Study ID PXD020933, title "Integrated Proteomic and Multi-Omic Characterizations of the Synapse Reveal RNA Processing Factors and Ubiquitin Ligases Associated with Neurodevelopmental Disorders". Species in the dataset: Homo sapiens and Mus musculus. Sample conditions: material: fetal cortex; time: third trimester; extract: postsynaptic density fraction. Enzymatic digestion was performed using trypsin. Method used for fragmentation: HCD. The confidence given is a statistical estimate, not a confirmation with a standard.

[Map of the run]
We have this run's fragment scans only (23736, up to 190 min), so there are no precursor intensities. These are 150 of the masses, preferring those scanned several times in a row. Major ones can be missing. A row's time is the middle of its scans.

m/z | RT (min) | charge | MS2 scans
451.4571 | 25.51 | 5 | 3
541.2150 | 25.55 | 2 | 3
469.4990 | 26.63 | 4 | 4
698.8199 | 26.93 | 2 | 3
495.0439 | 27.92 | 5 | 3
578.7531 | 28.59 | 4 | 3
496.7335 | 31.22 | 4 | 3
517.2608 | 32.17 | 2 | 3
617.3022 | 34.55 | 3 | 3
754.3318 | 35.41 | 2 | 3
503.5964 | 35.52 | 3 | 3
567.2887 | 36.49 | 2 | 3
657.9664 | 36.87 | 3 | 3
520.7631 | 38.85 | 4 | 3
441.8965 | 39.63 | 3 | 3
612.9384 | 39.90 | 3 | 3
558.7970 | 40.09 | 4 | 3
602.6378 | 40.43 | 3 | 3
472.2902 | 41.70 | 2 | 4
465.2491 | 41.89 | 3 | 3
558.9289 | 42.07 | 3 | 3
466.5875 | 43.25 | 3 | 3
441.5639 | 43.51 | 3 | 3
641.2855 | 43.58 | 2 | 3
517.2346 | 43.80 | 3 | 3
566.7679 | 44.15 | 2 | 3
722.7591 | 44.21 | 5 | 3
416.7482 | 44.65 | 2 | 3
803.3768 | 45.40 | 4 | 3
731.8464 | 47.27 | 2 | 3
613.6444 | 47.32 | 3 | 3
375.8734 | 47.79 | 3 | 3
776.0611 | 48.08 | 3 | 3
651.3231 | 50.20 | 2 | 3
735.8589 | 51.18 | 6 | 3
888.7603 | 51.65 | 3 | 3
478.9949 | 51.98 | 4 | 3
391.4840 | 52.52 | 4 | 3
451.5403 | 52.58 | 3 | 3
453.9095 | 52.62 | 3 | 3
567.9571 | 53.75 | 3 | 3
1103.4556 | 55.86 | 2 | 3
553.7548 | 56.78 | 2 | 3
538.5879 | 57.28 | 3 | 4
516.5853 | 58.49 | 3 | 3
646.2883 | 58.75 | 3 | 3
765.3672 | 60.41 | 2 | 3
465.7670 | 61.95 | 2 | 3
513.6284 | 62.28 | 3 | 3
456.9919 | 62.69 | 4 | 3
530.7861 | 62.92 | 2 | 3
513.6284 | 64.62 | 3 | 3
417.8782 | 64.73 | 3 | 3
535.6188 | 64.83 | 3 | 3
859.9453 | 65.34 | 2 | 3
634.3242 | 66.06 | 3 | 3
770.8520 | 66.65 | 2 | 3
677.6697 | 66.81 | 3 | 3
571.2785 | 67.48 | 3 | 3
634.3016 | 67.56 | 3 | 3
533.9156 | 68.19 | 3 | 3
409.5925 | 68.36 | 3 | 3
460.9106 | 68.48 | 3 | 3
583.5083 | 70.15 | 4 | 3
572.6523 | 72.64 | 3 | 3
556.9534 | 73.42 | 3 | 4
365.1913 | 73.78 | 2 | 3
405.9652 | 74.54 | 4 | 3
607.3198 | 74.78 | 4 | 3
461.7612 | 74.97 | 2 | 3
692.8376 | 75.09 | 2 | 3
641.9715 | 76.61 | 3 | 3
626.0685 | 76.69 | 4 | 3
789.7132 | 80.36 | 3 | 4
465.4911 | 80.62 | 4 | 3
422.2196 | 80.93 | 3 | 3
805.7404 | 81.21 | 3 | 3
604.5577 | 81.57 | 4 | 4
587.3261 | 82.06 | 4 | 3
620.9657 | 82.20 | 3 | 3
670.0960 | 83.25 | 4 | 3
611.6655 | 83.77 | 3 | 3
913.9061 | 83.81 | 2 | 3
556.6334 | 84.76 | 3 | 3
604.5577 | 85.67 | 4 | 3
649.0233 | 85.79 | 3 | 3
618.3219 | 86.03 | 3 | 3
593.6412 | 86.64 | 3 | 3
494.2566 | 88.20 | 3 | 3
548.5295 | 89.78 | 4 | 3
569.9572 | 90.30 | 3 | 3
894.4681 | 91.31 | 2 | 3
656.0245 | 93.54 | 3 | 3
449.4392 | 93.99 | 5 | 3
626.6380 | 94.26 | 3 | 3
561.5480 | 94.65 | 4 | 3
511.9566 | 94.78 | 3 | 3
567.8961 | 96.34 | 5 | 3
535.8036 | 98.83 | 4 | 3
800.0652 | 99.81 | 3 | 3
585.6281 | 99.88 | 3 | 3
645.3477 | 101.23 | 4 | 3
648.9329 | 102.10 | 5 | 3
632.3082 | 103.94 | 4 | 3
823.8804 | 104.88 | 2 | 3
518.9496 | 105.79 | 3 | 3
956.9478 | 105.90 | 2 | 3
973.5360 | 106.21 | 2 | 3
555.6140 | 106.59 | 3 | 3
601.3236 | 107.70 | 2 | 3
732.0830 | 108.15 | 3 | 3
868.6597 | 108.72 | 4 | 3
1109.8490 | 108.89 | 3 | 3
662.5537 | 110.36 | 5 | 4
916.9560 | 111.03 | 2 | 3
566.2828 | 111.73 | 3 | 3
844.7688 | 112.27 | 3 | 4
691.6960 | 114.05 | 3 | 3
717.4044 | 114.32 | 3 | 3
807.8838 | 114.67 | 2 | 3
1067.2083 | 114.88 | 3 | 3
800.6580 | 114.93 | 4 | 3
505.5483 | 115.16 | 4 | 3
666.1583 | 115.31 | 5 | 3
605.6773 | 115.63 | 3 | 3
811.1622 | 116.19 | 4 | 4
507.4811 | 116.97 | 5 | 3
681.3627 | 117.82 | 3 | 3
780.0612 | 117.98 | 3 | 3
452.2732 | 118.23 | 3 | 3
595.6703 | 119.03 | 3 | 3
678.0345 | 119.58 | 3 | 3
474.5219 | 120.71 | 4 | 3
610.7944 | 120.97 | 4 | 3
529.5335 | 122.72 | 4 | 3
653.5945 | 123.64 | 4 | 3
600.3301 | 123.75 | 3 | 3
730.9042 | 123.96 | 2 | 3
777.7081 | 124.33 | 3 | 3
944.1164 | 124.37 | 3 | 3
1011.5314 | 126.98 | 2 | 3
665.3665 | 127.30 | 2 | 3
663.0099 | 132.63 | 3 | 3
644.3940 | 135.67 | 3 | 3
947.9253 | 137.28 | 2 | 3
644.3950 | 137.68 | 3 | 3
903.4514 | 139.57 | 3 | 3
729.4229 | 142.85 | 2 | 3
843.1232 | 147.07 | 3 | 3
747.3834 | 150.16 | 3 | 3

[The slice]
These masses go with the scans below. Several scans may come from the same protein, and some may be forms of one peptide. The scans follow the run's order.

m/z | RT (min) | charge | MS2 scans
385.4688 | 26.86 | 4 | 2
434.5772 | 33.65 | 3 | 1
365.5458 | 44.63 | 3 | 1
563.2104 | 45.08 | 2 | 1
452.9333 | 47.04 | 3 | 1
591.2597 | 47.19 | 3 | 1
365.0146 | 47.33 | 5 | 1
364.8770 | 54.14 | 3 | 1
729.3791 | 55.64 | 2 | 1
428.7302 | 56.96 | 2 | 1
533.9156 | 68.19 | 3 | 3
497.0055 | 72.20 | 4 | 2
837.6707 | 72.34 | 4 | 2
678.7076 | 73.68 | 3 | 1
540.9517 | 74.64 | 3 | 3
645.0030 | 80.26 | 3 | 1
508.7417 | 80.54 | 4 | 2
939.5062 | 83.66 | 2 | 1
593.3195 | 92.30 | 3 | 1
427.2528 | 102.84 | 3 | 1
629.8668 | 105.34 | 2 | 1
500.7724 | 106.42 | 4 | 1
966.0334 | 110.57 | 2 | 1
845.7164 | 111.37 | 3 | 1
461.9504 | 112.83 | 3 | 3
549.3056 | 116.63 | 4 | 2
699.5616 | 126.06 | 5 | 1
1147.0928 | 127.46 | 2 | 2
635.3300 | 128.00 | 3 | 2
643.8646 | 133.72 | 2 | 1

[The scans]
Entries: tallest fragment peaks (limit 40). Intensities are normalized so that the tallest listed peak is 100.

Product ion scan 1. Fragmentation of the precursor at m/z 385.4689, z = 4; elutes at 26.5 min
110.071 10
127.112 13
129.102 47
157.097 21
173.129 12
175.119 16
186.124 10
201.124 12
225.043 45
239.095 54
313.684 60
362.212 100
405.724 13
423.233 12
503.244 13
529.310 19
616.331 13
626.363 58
ID: GKSETILSPPPEKR (prob. 0.99)
Annotated peaks: {"175.119": "y1", "529.310": "y4", "626.363": "y5", "313.684": "y5++", "362.212": "y6++", "405.724": "y7++", "186.124": "b2", "503.244": "b5", "616.331": "b6", "173.129": "internal LS-CO", "201.124": "internal LS"}

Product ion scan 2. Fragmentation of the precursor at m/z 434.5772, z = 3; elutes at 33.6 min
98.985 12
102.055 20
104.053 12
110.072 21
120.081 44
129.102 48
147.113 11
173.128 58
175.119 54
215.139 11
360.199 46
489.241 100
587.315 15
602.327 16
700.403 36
ID: GSNKVTLLEANR (prob. 0.90)
Annotated peaks: {"175.119": "y1", "360.199": "y3", "489.241": "y4", "602.327": "y5", "587.315": "b6", "700.403": "b7", "215.139": "internal TL", "102.055": "Imm-E"}

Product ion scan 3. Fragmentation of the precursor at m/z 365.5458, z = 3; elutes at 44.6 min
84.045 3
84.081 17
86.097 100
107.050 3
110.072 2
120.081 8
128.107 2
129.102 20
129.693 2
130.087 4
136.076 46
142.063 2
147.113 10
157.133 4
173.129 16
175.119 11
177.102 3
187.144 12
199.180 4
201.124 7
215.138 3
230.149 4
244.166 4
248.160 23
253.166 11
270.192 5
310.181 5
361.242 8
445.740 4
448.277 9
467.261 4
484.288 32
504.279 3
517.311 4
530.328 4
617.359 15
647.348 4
ID: IRVDYSITK (prob. 0.99)
Annotated peaks: {"147.113": "y1", "248.160": "y2", "361.242": "y3", "448.277": "y4", "270.192": "b2", "484.288": "b4", "647.348": "b5", "129.102": "y1-H2O", "130.087": "y1-NH3", "230.149": "y2-H2O", "253.166": "b2-NH3", "467.261": "b4-NH3", "173.129": "internal SI-CO", "187.144": "internal IT-CO", "201.124": "internal SI", "215.138": "internal IT", "84.081": "Imm-K-NH3", "86.097": "Imm-L/I", "136.076": "Imm-Y"}

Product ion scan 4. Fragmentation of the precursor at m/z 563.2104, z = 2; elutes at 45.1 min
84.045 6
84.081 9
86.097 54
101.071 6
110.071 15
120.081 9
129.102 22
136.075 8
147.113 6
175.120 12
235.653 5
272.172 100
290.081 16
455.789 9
ID: C[+57.0215]EQC[+57.0215]EM[+15.9949]PR (prob. 0.90)
Annotated peaks: {"175.120": "y1", "272.172": "y2", "290.081": "b2", "84.045": "Imm-E-H2O", "101.071": "Imm-Q"}

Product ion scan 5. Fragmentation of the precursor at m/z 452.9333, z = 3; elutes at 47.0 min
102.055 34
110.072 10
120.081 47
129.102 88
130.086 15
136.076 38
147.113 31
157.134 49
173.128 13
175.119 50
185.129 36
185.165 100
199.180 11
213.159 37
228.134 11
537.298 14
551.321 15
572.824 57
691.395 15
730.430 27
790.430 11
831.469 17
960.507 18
ID: LVALETGIQKER (prob. 0.99)
Annotated peaks: {"175.119": "y1", "730.430": "y6", "831.469": "y7", "960.507": "y8", "537.298": "y9++", "572.824": "y10++", "213.159": "b2", "185.165": "a2", "157.134": "internal AL-CO", "185.129": "internal AL", "102.055": "Imm-E"}

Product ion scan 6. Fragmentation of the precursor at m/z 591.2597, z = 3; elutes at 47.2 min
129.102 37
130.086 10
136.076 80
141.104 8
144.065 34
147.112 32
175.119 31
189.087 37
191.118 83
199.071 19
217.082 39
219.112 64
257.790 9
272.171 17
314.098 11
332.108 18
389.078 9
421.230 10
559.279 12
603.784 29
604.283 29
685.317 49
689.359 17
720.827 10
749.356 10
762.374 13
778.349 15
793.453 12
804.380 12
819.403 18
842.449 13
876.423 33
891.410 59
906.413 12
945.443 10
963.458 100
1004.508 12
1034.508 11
ID: DTDAYSDLSDGEKEAR (prob. 0.99)
Annotated peaks: {"175.119": "y1", "689.359": "y6", "804.380": "y7", "891.410": "y8", "1004.508": "y9", "603.784": "y11++", "685.317": "y12++", "720.827": "y13++", "778.349": "y14++", "217.082": "b2", "332.108": "b3", "199.071": "b2-H2O", "314.098": "b3-H2O", "189.087": "a2", "136.076": "Imm-Y", "604.283": "y11++ isotope"}

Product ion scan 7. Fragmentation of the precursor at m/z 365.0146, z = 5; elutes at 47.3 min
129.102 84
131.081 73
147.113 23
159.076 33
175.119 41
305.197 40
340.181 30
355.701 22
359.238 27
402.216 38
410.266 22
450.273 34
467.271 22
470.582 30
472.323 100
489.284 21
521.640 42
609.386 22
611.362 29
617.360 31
ID: VSAVDKKGDTPLHIAIR picked at isotope +1 (prob. 0.90)
Annotated peaks: {"175.119": "y1", "359.238": "y3", "472.323": "y4", "609.386": "y5", "305.197": "y5++", "410.266": "y7++", "450.273": "y12+++", "521.640": "y14+++", "131.081": "internal SA-CO", "159.076": "internal SA"}

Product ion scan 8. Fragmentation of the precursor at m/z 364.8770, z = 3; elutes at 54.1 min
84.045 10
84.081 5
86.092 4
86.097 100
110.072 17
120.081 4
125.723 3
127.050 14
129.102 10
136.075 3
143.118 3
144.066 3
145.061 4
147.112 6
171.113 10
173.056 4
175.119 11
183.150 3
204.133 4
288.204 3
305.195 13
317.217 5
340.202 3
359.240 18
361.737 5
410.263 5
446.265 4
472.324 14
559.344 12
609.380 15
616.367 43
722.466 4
ID: GDTPLHIAIR (prob. 0.99)
Annotated peaks: {"175.119": "y1", "288.204": "y2", "359.240": "y3", "472.324": "y4", "609.380": "y5", "305.195": "y5++", "722.466": "y6", "361.737": "y6++", "410.263": "y7++", "173.056": "b2", "145.061": "a2", "86.097": "Imm-L/I", "110.072": "Imm-H"}

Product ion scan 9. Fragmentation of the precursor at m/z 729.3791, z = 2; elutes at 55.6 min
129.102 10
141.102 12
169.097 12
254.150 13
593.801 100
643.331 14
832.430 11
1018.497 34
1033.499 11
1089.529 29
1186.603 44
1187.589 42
ID: ATVPAGEGVSLEEAK (prob. 0.90)
Annotated peaks: {"832.430": "y8", "1018.497": "y10", "1089.529": "y11", "1186.603": "y12", "593.801": "y12++", "643.331": "y13++", "129.102": "y1-H2O", "254.150": "b3-H2O", "141.102": "internal PA-CO", "169.097": "internal PA"}

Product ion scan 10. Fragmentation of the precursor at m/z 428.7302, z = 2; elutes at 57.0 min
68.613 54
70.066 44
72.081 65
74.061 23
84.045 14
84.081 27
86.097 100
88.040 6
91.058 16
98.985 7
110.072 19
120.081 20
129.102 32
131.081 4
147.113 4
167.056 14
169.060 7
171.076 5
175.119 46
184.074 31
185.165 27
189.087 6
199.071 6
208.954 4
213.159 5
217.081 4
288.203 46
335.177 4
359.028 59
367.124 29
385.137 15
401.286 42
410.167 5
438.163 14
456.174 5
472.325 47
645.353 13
ID: [-17.0265]-QGDTAILR (prob. 0.99)
Annotated peaks: {"175.119": "y1", "288.203": "y2", "401.286": "y3", "472.325": "y4", "169.060": "b2", "385.137": "b4", "456.174": "b5", "367.124": "b4-H2O", "438.163": "b5-H2O", "84.045": "a1", "189.087": "internal DT-CO", "199.071": "internal DT-H2O", "217.081": "internal DT", "74.061": "Imm-T", "86.097": "Imm-L/I", "88.040": "Imm-D"}

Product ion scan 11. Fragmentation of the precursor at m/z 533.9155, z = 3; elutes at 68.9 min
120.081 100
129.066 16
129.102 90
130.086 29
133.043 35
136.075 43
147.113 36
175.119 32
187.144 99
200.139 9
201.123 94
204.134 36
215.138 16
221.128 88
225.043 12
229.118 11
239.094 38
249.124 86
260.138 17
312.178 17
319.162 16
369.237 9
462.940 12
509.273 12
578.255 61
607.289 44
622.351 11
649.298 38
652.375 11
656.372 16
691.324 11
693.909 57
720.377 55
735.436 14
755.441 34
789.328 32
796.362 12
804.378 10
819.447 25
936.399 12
ID: TWKEVC[+57.0215]FAC[+57.0215]VDGK (prob. 0.99)
Annotated peaks: {"147.113": "y1", "204.134": "y2", "319.162": "y3", "578.255": "y5", "649.298": "y6", "796.362": "y7", "804.378": "b6", "129.102": "y1-H2O", "130.086": "y1-NH3", "260.138": "a2", "120.081": "Imm-F", "133.043": "Imm-C(cam)"}

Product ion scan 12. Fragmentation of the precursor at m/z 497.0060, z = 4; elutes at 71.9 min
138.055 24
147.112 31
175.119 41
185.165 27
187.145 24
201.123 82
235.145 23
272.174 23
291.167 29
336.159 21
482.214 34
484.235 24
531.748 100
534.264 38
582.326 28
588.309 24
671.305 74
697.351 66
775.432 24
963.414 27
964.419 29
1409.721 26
ID: DIKPENLLVYEHQDGSK (prob. 0.90)
Annotated peaks: {"147.112": "y1", "291.167": "y3", "671.305": "y6", "336.159": "y6++", "963.414": "y8", "482.214": "y8++", "531.748": "y9++", "697.351": "b6", "201.123": "a2", "964.419": "y8 isotope"}

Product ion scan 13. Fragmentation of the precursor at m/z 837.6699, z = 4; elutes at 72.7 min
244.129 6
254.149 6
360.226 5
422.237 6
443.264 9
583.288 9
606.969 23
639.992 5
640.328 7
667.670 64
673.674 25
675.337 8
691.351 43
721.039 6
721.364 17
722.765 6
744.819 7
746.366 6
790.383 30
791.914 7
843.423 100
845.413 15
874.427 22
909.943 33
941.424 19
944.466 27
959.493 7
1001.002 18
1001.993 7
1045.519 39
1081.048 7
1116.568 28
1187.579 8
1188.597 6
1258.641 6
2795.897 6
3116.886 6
ID: AEDAPAKEEPKQADVPAAVTAAAATTPAAEDAAAK (prob. 0.90)
Annotated peaks: {"360.226": "y4", "675.337": "y7", "746.366": "y8", "843.423": "y9", "944.466": "y10", "1045.519": "y11", "1116.568": "y12", "1187.579": "y13", "1258.641": "y14", "941.424": "b9", "790.383": "b15++", "874.427": "b17++", "583.288": "b17+++", "909.943": "b18++", "606.969": "b18+++", "959.493": "b19++", "639.992": "b19+++", "673.674": "b20+++", "1081.048": "b22++", "721.039": "b22+++", "791.914": "y18-H2O++", "1001.002": "b20-H2O++", "244.129": "internal TAA", "640.328": "b19+++ isotope"}

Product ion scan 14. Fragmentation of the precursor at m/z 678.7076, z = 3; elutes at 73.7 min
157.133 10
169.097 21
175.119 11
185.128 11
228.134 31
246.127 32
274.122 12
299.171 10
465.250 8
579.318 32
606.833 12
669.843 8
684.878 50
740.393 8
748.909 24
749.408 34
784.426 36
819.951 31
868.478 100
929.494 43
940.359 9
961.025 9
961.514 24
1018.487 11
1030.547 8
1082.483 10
ID: LGGAPAAQGVSPSPSAILERR (prob. 0.90)
Annotated peaks: {"175.119": "y1", "606.833": "y11++", "684.878": "y13++", "748.909": "y14++", "784.426": "y15++", "819.951": "y16++", "868.478": "y17++", "961.025": "y20++", "228.134": "b3", "299.171": "b4", "740.393": "y14-NH3++", "157.133": "internal AI-CO", "169.097": "internal AP", "185.128": "internal AI", "749.408": "y14++ isotope"}

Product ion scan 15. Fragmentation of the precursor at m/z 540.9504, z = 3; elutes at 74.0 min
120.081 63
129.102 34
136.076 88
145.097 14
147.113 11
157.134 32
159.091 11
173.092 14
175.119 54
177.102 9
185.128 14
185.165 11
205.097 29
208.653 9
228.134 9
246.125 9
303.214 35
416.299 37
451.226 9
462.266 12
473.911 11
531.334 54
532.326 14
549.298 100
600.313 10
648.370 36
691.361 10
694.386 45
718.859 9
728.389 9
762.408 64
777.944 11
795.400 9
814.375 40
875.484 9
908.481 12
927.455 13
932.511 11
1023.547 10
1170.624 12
ID: ALEHFTDLYDIKR (prob. 0.99)
Annotated peaks: {"175.119": "y1", "303.214": "y2", "416.299": "y3", "208.653": "y3++", "694.386": "y5", "1023.547": "y8", "1170.624": "y9", "718.859": "y11++", "185.128": "b2", "451.226": "b4", "814.375": "b7", "927.455": "b8", "157.134": "a2", "120.081": "Imm-F", "136.076": "Imm-Y"}

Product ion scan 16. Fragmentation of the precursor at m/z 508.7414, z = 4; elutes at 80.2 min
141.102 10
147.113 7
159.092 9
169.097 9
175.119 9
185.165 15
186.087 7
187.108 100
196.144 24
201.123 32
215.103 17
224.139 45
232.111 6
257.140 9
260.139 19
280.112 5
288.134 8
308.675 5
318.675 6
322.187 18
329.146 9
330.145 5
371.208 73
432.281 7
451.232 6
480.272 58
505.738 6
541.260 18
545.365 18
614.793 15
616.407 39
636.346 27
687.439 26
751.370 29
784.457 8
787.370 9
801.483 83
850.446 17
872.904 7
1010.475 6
Compared with scan 11, this peptide measures about 432.21 Da heavier. Moved by the same mass: that scan's y2 to 636.346 (y5 here), y3 to 751.370 (y6 here), y5 to 1010.475 (y8 here).
ID: TWKEVC[+57.0215]FAC[+57.0215]VDGKEFR (prob. 0.99)
Annotated peaks: {"175.119": "y1", "322.187": "y2", "451.232": "y3", "636.346": "y5", "318.675": "y5++", "751.370": "y6", "850.446": "y7", "1010.475": "y8", "505.738": "y8++", "541.260": "y9++", "614.793": "y10++", "872.904": "y14++", "288.134": "b2", "260.139": "a2", "159.092": "Imm-W"}

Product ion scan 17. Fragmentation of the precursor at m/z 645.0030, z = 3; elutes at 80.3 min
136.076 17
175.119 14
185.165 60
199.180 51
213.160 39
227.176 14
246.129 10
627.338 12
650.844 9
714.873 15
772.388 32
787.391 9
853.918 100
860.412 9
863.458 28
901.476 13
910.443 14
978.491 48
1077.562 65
ID: ILYDQAGRPSLWSPSSR (prob. 0.90)
Annotated peaks: {"175.119": "y1", "650.844": "y12++", "714.873": "y13++", "772.388": "y14++", "853.918": "y15++", "227.176": "b2", "199.180": "a2", "136.076": "Imm-Y"}

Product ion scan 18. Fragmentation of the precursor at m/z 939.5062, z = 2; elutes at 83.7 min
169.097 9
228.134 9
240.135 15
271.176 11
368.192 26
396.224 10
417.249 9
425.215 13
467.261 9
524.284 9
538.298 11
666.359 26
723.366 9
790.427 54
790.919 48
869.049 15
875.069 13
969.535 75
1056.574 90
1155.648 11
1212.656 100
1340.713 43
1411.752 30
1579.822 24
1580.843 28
ID: LGGAPAAQGVSPSPSAILER (prob. 0.99)
Annotated peaks: {"417.249": "y3", "969.535": "y9", "1056.574": "y10", "1155.648": "y11", "1212.656": "y12", "1340.713": "y13", "1411.752": "y14", "790.427": "y16++", "228.134": "b3", "396.224": "b5", "467.261": "b6", "538.298": "b7", "666.359": "b8", "169.097": "internal AP", "240.135": "internal APA", "368.192": "internal PAAQ", "425.215": "internal PAAQG", "524.284": "internal PAAQGV"}

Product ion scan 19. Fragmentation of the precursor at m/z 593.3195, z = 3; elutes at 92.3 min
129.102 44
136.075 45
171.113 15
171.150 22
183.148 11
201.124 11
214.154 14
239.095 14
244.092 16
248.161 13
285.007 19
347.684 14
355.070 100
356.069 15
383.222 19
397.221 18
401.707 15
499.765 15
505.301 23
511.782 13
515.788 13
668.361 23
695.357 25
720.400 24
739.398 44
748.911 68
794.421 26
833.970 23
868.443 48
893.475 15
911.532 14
ID: unknown

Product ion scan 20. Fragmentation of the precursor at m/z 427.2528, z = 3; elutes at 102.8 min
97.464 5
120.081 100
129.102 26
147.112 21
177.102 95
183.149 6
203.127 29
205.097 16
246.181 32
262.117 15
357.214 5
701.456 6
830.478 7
ID: GFGFGLVKLDVK (prob. 0.90)
Annotated peaks: {"147.112": "y1", "246.181": "y2", "701.456": "y6", "205.097": "b2", "262.117": "b3", "129.102": "y1-H2O", "177.102": "a2", "357.214": "internal KLD", "120.081": "Imm-F"}

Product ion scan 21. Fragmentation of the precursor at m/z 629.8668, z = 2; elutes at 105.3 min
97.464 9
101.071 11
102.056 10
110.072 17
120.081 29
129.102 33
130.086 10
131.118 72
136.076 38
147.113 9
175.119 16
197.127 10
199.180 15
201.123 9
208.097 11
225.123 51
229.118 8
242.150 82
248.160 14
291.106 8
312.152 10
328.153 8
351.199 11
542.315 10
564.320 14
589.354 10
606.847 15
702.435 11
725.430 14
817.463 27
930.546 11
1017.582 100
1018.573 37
ID: LQSLDLLLDTK (prob. 0.99)
Annotated peaks: {"147.113": "y1", "248.160": "y2", "589.354": "y5", "702.435": "y6", "817.463": "y7", "930.546": "y8", "1017.582": "y9", "242.150": "b2", "129.102": "y1-H2O", "130.086": "y1-NH3", "564.320": "y10-H2O++", "225.123": "b2-NH3", "312.152": "b3-NH3", "201.123": "internal SL", "229.118": "internal LD", "101.071": "Imm-Q"}

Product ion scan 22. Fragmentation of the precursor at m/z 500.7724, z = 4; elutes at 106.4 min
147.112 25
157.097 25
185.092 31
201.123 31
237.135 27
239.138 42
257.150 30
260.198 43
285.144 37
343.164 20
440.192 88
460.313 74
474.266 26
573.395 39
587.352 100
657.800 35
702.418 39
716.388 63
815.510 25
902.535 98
ID: HVYEGKDGAIEDIITVLK (prob. 0.90)
Annotated peaks: {"147.112": "y1", "260.198": "y2", "460.313": "y4", "573.395": "y5", "237.135": "b2", "657.800": "b12++"}

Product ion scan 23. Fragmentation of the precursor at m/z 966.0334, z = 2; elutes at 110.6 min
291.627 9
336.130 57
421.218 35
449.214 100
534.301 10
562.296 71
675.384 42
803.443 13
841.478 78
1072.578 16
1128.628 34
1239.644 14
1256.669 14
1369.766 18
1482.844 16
ID: [-17.0265]-QSHLLLQSSIPDQQLLK (prob. 0.85)
Annotated peaks: {"841.478": "y7", "1128.628": "y10", "1256.669": "y11", "1369.766": "y12", "1482.844": "y13", "336.130": "b3", "449.214": "b4", "562.296": "b5", "675.384": "b6", "803.443": "b7", "1239.644": "y11-NH3", "1072.578": "b10-H2O", "421.218": "a4", "534.301": "a5"}

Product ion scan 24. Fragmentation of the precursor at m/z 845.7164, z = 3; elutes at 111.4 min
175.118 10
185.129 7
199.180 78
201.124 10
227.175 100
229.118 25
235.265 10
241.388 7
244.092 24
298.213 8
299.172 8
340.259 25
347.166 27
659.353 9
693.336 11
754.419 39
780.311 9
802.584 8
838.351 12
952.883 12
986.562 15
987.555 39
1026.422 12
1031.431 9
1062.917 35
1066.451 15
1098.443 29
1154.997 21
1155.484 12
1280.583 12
ID: LLLAGYDDFNC[+57.0215]NIW[+31.9898]DAM[+15.9949]KGDR (prob. 0.40)
Annotated peaks: {"175.118": "y1", "347.166": "y3", "693.336": "y6", "1026.422": "y8", "952.883": "y15++", "1062.917": "y17++", "1098.443": "y18++", "1154.997": "y19++", "227.175": "b2", "340.259": "b3", "199.180": "a2", "185.129": "internal LA", "298.213": "internal LLA"}

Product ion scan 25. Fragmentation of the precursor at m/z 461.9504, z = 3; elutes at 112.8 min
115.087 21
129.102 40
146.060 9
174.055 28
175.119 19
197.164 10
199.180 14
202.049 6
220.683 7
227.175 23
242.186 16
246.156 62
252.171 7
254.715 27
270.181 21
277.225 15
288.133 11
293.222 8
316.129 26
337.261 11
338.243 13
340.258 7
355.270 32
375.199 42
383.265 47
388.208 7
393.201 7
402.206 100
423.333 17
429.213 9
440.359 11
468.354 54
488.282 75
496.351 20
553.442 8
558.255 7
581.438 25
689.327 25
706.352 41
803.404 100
ID: LKLLLPW[+31.9898]LEAR (prob. 0.90)
Annotated peaks: {"175.119": "y1", "246.156": "y2", "375.199": "y3", "488.282": "y4", "706.352": "y5", "803.404": "y6", "402.206": "y6++", "242.186": "b2", "355.270": "b3", "468.354": "b4", "581.438": "b5", "689.327": "y5-NH3", "393.201": "y6-H2O++", "337.261": "b3-H2O", "338.243": "b3-NH3", "440.359": "a4", "553.442": "a5", "199.180": "internal LL-CO", "227.175": "internal LL", "288.133": "internal PW[+31.9898]-CO", "316.129": "internal PW[+31.9898]", "340.258": "internal LLL", "429.213": "internal LPW[+31.9898]", "558.255": "internal PW[+31.9898]LE"}

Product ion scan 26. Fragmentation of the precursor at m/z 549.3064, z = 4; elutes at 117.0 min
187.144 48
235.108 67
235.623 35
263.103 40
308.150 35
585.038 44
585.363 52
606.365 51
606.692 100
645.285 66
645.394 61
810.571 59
ID: FDDPGLM[+15.9949]LM[+15.9949]GFKPLVLLKK (prob. 0.90)
Annotated peaks: {"810.571": "y7", "645.394": "y11++", "606.365": "y16+++", "263.103": "b2", "645.285": "b6", "235.108": "a2"}

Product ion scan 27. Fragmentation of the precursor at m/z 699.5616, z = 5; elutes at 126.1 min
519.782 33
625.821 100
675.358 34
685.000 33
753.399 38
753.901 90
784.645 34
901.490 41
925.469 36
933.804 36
ID: DLLQQVPNAHKDWVC[+57.0215]ALGVVPDHPVLLSGC[+57.0215]R (prob. 0.60)
Annotated peaks: {"901.490": "y8", "519.782": "y9++", "625.821": "y11++", "675.358": "y12++", "753.399": "y14++", "925.469": "y17++"}

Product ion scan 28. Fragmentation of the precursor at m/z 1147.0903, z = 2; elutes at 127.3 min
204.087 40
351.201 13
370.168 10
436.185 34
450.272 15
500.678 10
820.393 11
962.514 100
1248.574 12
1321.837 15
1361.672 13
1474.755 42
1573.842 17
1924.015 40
ID: GSGPAPGPVVLLNSLNVDAVC[+57.0215]EK (prob. 0.90)
Annotated peaks: {"436.185": "y3", "820.393": "y7", "1248.574": "y11", "1361.672": "y12", "1474.755": "y13", "1924.015": "y18", "962.514": "y18++", "370.168": "b5", "351.201": "internal PGPV", "450.272": "internal PGPVV"}

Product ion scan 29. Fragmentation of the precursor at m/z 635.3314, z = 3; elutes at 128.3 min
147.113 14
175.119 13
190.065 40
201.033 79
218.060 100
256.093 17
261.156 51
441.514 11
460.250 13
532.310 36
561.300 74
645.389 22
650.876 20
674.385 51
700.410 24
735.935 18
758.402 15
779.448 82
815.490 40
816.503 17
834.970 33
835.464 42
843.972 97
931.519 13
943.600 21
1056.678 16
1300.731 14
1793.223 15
ID: GC[+57.0215]ESAVDELKGILGTLNK (prob. 0.99)
Annotated peaks: {"147.113": "y1", "261.156": "y2", "532.310": "y5", "645.389": "y6", "815.490": "y8", "943.600": "y9", "1056.678": "y10", "1300.731": "y12", "650.876": "y12++", "700.410": "y13++", "735.935": "y14++", "779.448": "y15++", "843.972": "y16++", "218.060": "b2", "834.970": "y16-H2O++", "835.464": "y16-NH3++", "190.065": "a2"}
Another precursor seems to contribute: AGKDLVSSLTSGLLTIGDR (3+, m/z 635.02): y1 175.119, y4 460.250, y5 561.300, y6 674.385, b8 758.402, y9 931.519

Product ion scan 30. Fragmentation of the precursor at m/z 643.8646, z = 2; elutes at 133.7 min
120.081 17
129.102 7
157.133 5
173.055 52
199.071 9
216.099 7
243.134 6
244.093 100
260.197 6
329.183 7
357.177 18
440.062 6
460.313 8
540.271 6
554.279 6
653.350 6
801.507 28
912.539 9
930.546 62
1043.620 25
ID: DGAIEDIITVLK (prob. 0.99)
Annotated peaks: {"260.197": "y2", "460.313": "y4", "801.507": "y7", "930.546": "y8", "173.055": "b2", "244.093": "b3", "357.177": "b4", "129.102": "y1-H2O", "912.539": "y8-H2O", "216.099": "a3", "329.183": "a4", "243.134": "internal IE"}

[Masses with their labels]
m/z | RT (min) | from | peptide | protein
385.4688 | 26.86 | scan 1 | GKSETILSPPPEKR | MACROH2A2
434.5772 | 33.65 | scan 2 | GSNKVTLLEANR | FMNL2
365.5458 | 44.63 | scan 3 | IRVDYSITK | TRA2A
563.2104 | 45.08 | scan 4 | C[+57.0215]EQC[+57.0215]EM[+15.9949]PR | TAB3 (or a close relative)
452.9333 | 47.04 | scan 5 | LVALETGIQKER | PHLDB1
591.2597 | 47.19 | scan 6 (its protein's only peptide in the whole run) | DTDAYSDLSDGEKEAR | FAM131B (or a close relative) (rests on one peptide)
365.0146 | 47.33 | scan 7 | VSAVDKKGDTPLHIAIR picked at isotope +1 | KIDINS220
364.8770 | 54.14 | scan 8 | GDTPLHIAIR | KIDINS220
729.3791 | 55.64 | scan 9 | ATVPAGEGVSLEEAK | AMPH
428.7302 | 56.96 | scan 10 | [-17.0265]-QGDTAILR | LSAMP
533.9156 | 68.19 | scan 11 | TWKEVC[+57.0215]FAC[+57.0215]VDGK | CLTC
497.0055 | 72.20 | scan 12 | DIKPENLLVYEHQDGSK | DCLK1
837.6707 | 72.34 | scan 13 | AEDAPAKEEPKQADVPAAVTAAAATTPAAEDAAAK | GAP43
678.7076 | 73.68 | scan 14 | LGGAPAAQGVSPSPSAILERR | SRCIN1
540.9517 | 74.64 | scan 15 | ALEHFTDLYDIKR | CLTC
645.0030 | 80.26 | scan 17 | ILYDQAGRPSLWSPSSR | TENM4
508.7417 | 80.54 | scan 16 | TWKEVC[+57.0215]FAC[+57.0215]VDGKEFR | CLTC
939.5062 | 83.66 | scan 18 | LGGAPAAQGVSPSPSAILER | SRCIN1
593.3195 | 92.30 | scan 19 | unknown | -
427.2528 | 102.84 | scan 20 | GFGFGLVKLDVK | VDAC2
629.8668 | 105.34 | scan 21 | LQSLDLLLDTK | FMNL2 (or a close relative)
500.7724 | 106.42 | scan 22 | HVYEGKDGAIEDIITVLK | FMNL2
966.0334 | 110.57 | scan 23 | [-17.0265]-QSHLLLQSSIPDQQLLK | SHTN1
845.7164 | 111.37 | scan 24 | LLLAGYDDFNC[+57.0215]NIW[+31.9898]DAM[+15.9949]KGDR (only a guess) | GNB2, if the peptide is right
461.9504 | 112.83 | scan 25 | LKLLLPW[+31.9898]LEAR | CLTC
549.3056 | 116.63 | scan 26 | FDDPGLM[+15.9949]LM[+15.9949]GFKPLVLLKK | XRCC6
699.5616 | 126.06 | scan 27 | DLLQQVPNAHKDWVC[+57.0215]ALGVVPDHPVLLSGC[+57.0215]R (uncertain) | KIF21A, if the peptide is right
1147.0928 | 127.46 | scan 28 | GSGPAPGPVVLLNSLNVDAVC[+57.0215]EK | KIDINS220
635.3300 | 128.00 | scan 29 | GC[+57.0215]ESAVDELKGILGTLNK | SHTN1
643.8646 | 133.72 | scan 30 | DGAIEDIITVLK | FMNL2 (or a close relative)

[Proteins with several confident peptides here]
- Scans 2, 21, 22 and 30: 4 peptides of Formin-like protein 2 (FMNL2, Q96PY5). These scans cover residues 687-698, 845-855 and 1042-1059 of its 1086 residues. 2 of the peptides could also come from a close relative.
- Scans 7, 8 and 28: 3 peptides of Kinase D-interacting substrate of 220 kDa (KIDINS220, Q9ULH0). These scans cover residues 361-377 and 1196-1218 of its 1771 residues.
- Scans 11, 15, 16 and 25: 4 peptides of Clathrin heavy chain 1 (CLTC, Q00610). These scans cover residues 626-638, 855-865 and 1252-1267 of its 1675 residues.
- Scans 14 and 18: 2 peptides of SRC kinase signaling inhibitor 1 (SRCIN1, Q9C0H9). These scans cover residues 352-372 of its 1183 residues.
- Scans 23 and 29: 2 peptides of Shootin-1 (SHTN1, A0MZ66). These scans cover residues 248-264 and 441-458 of its 631 residues.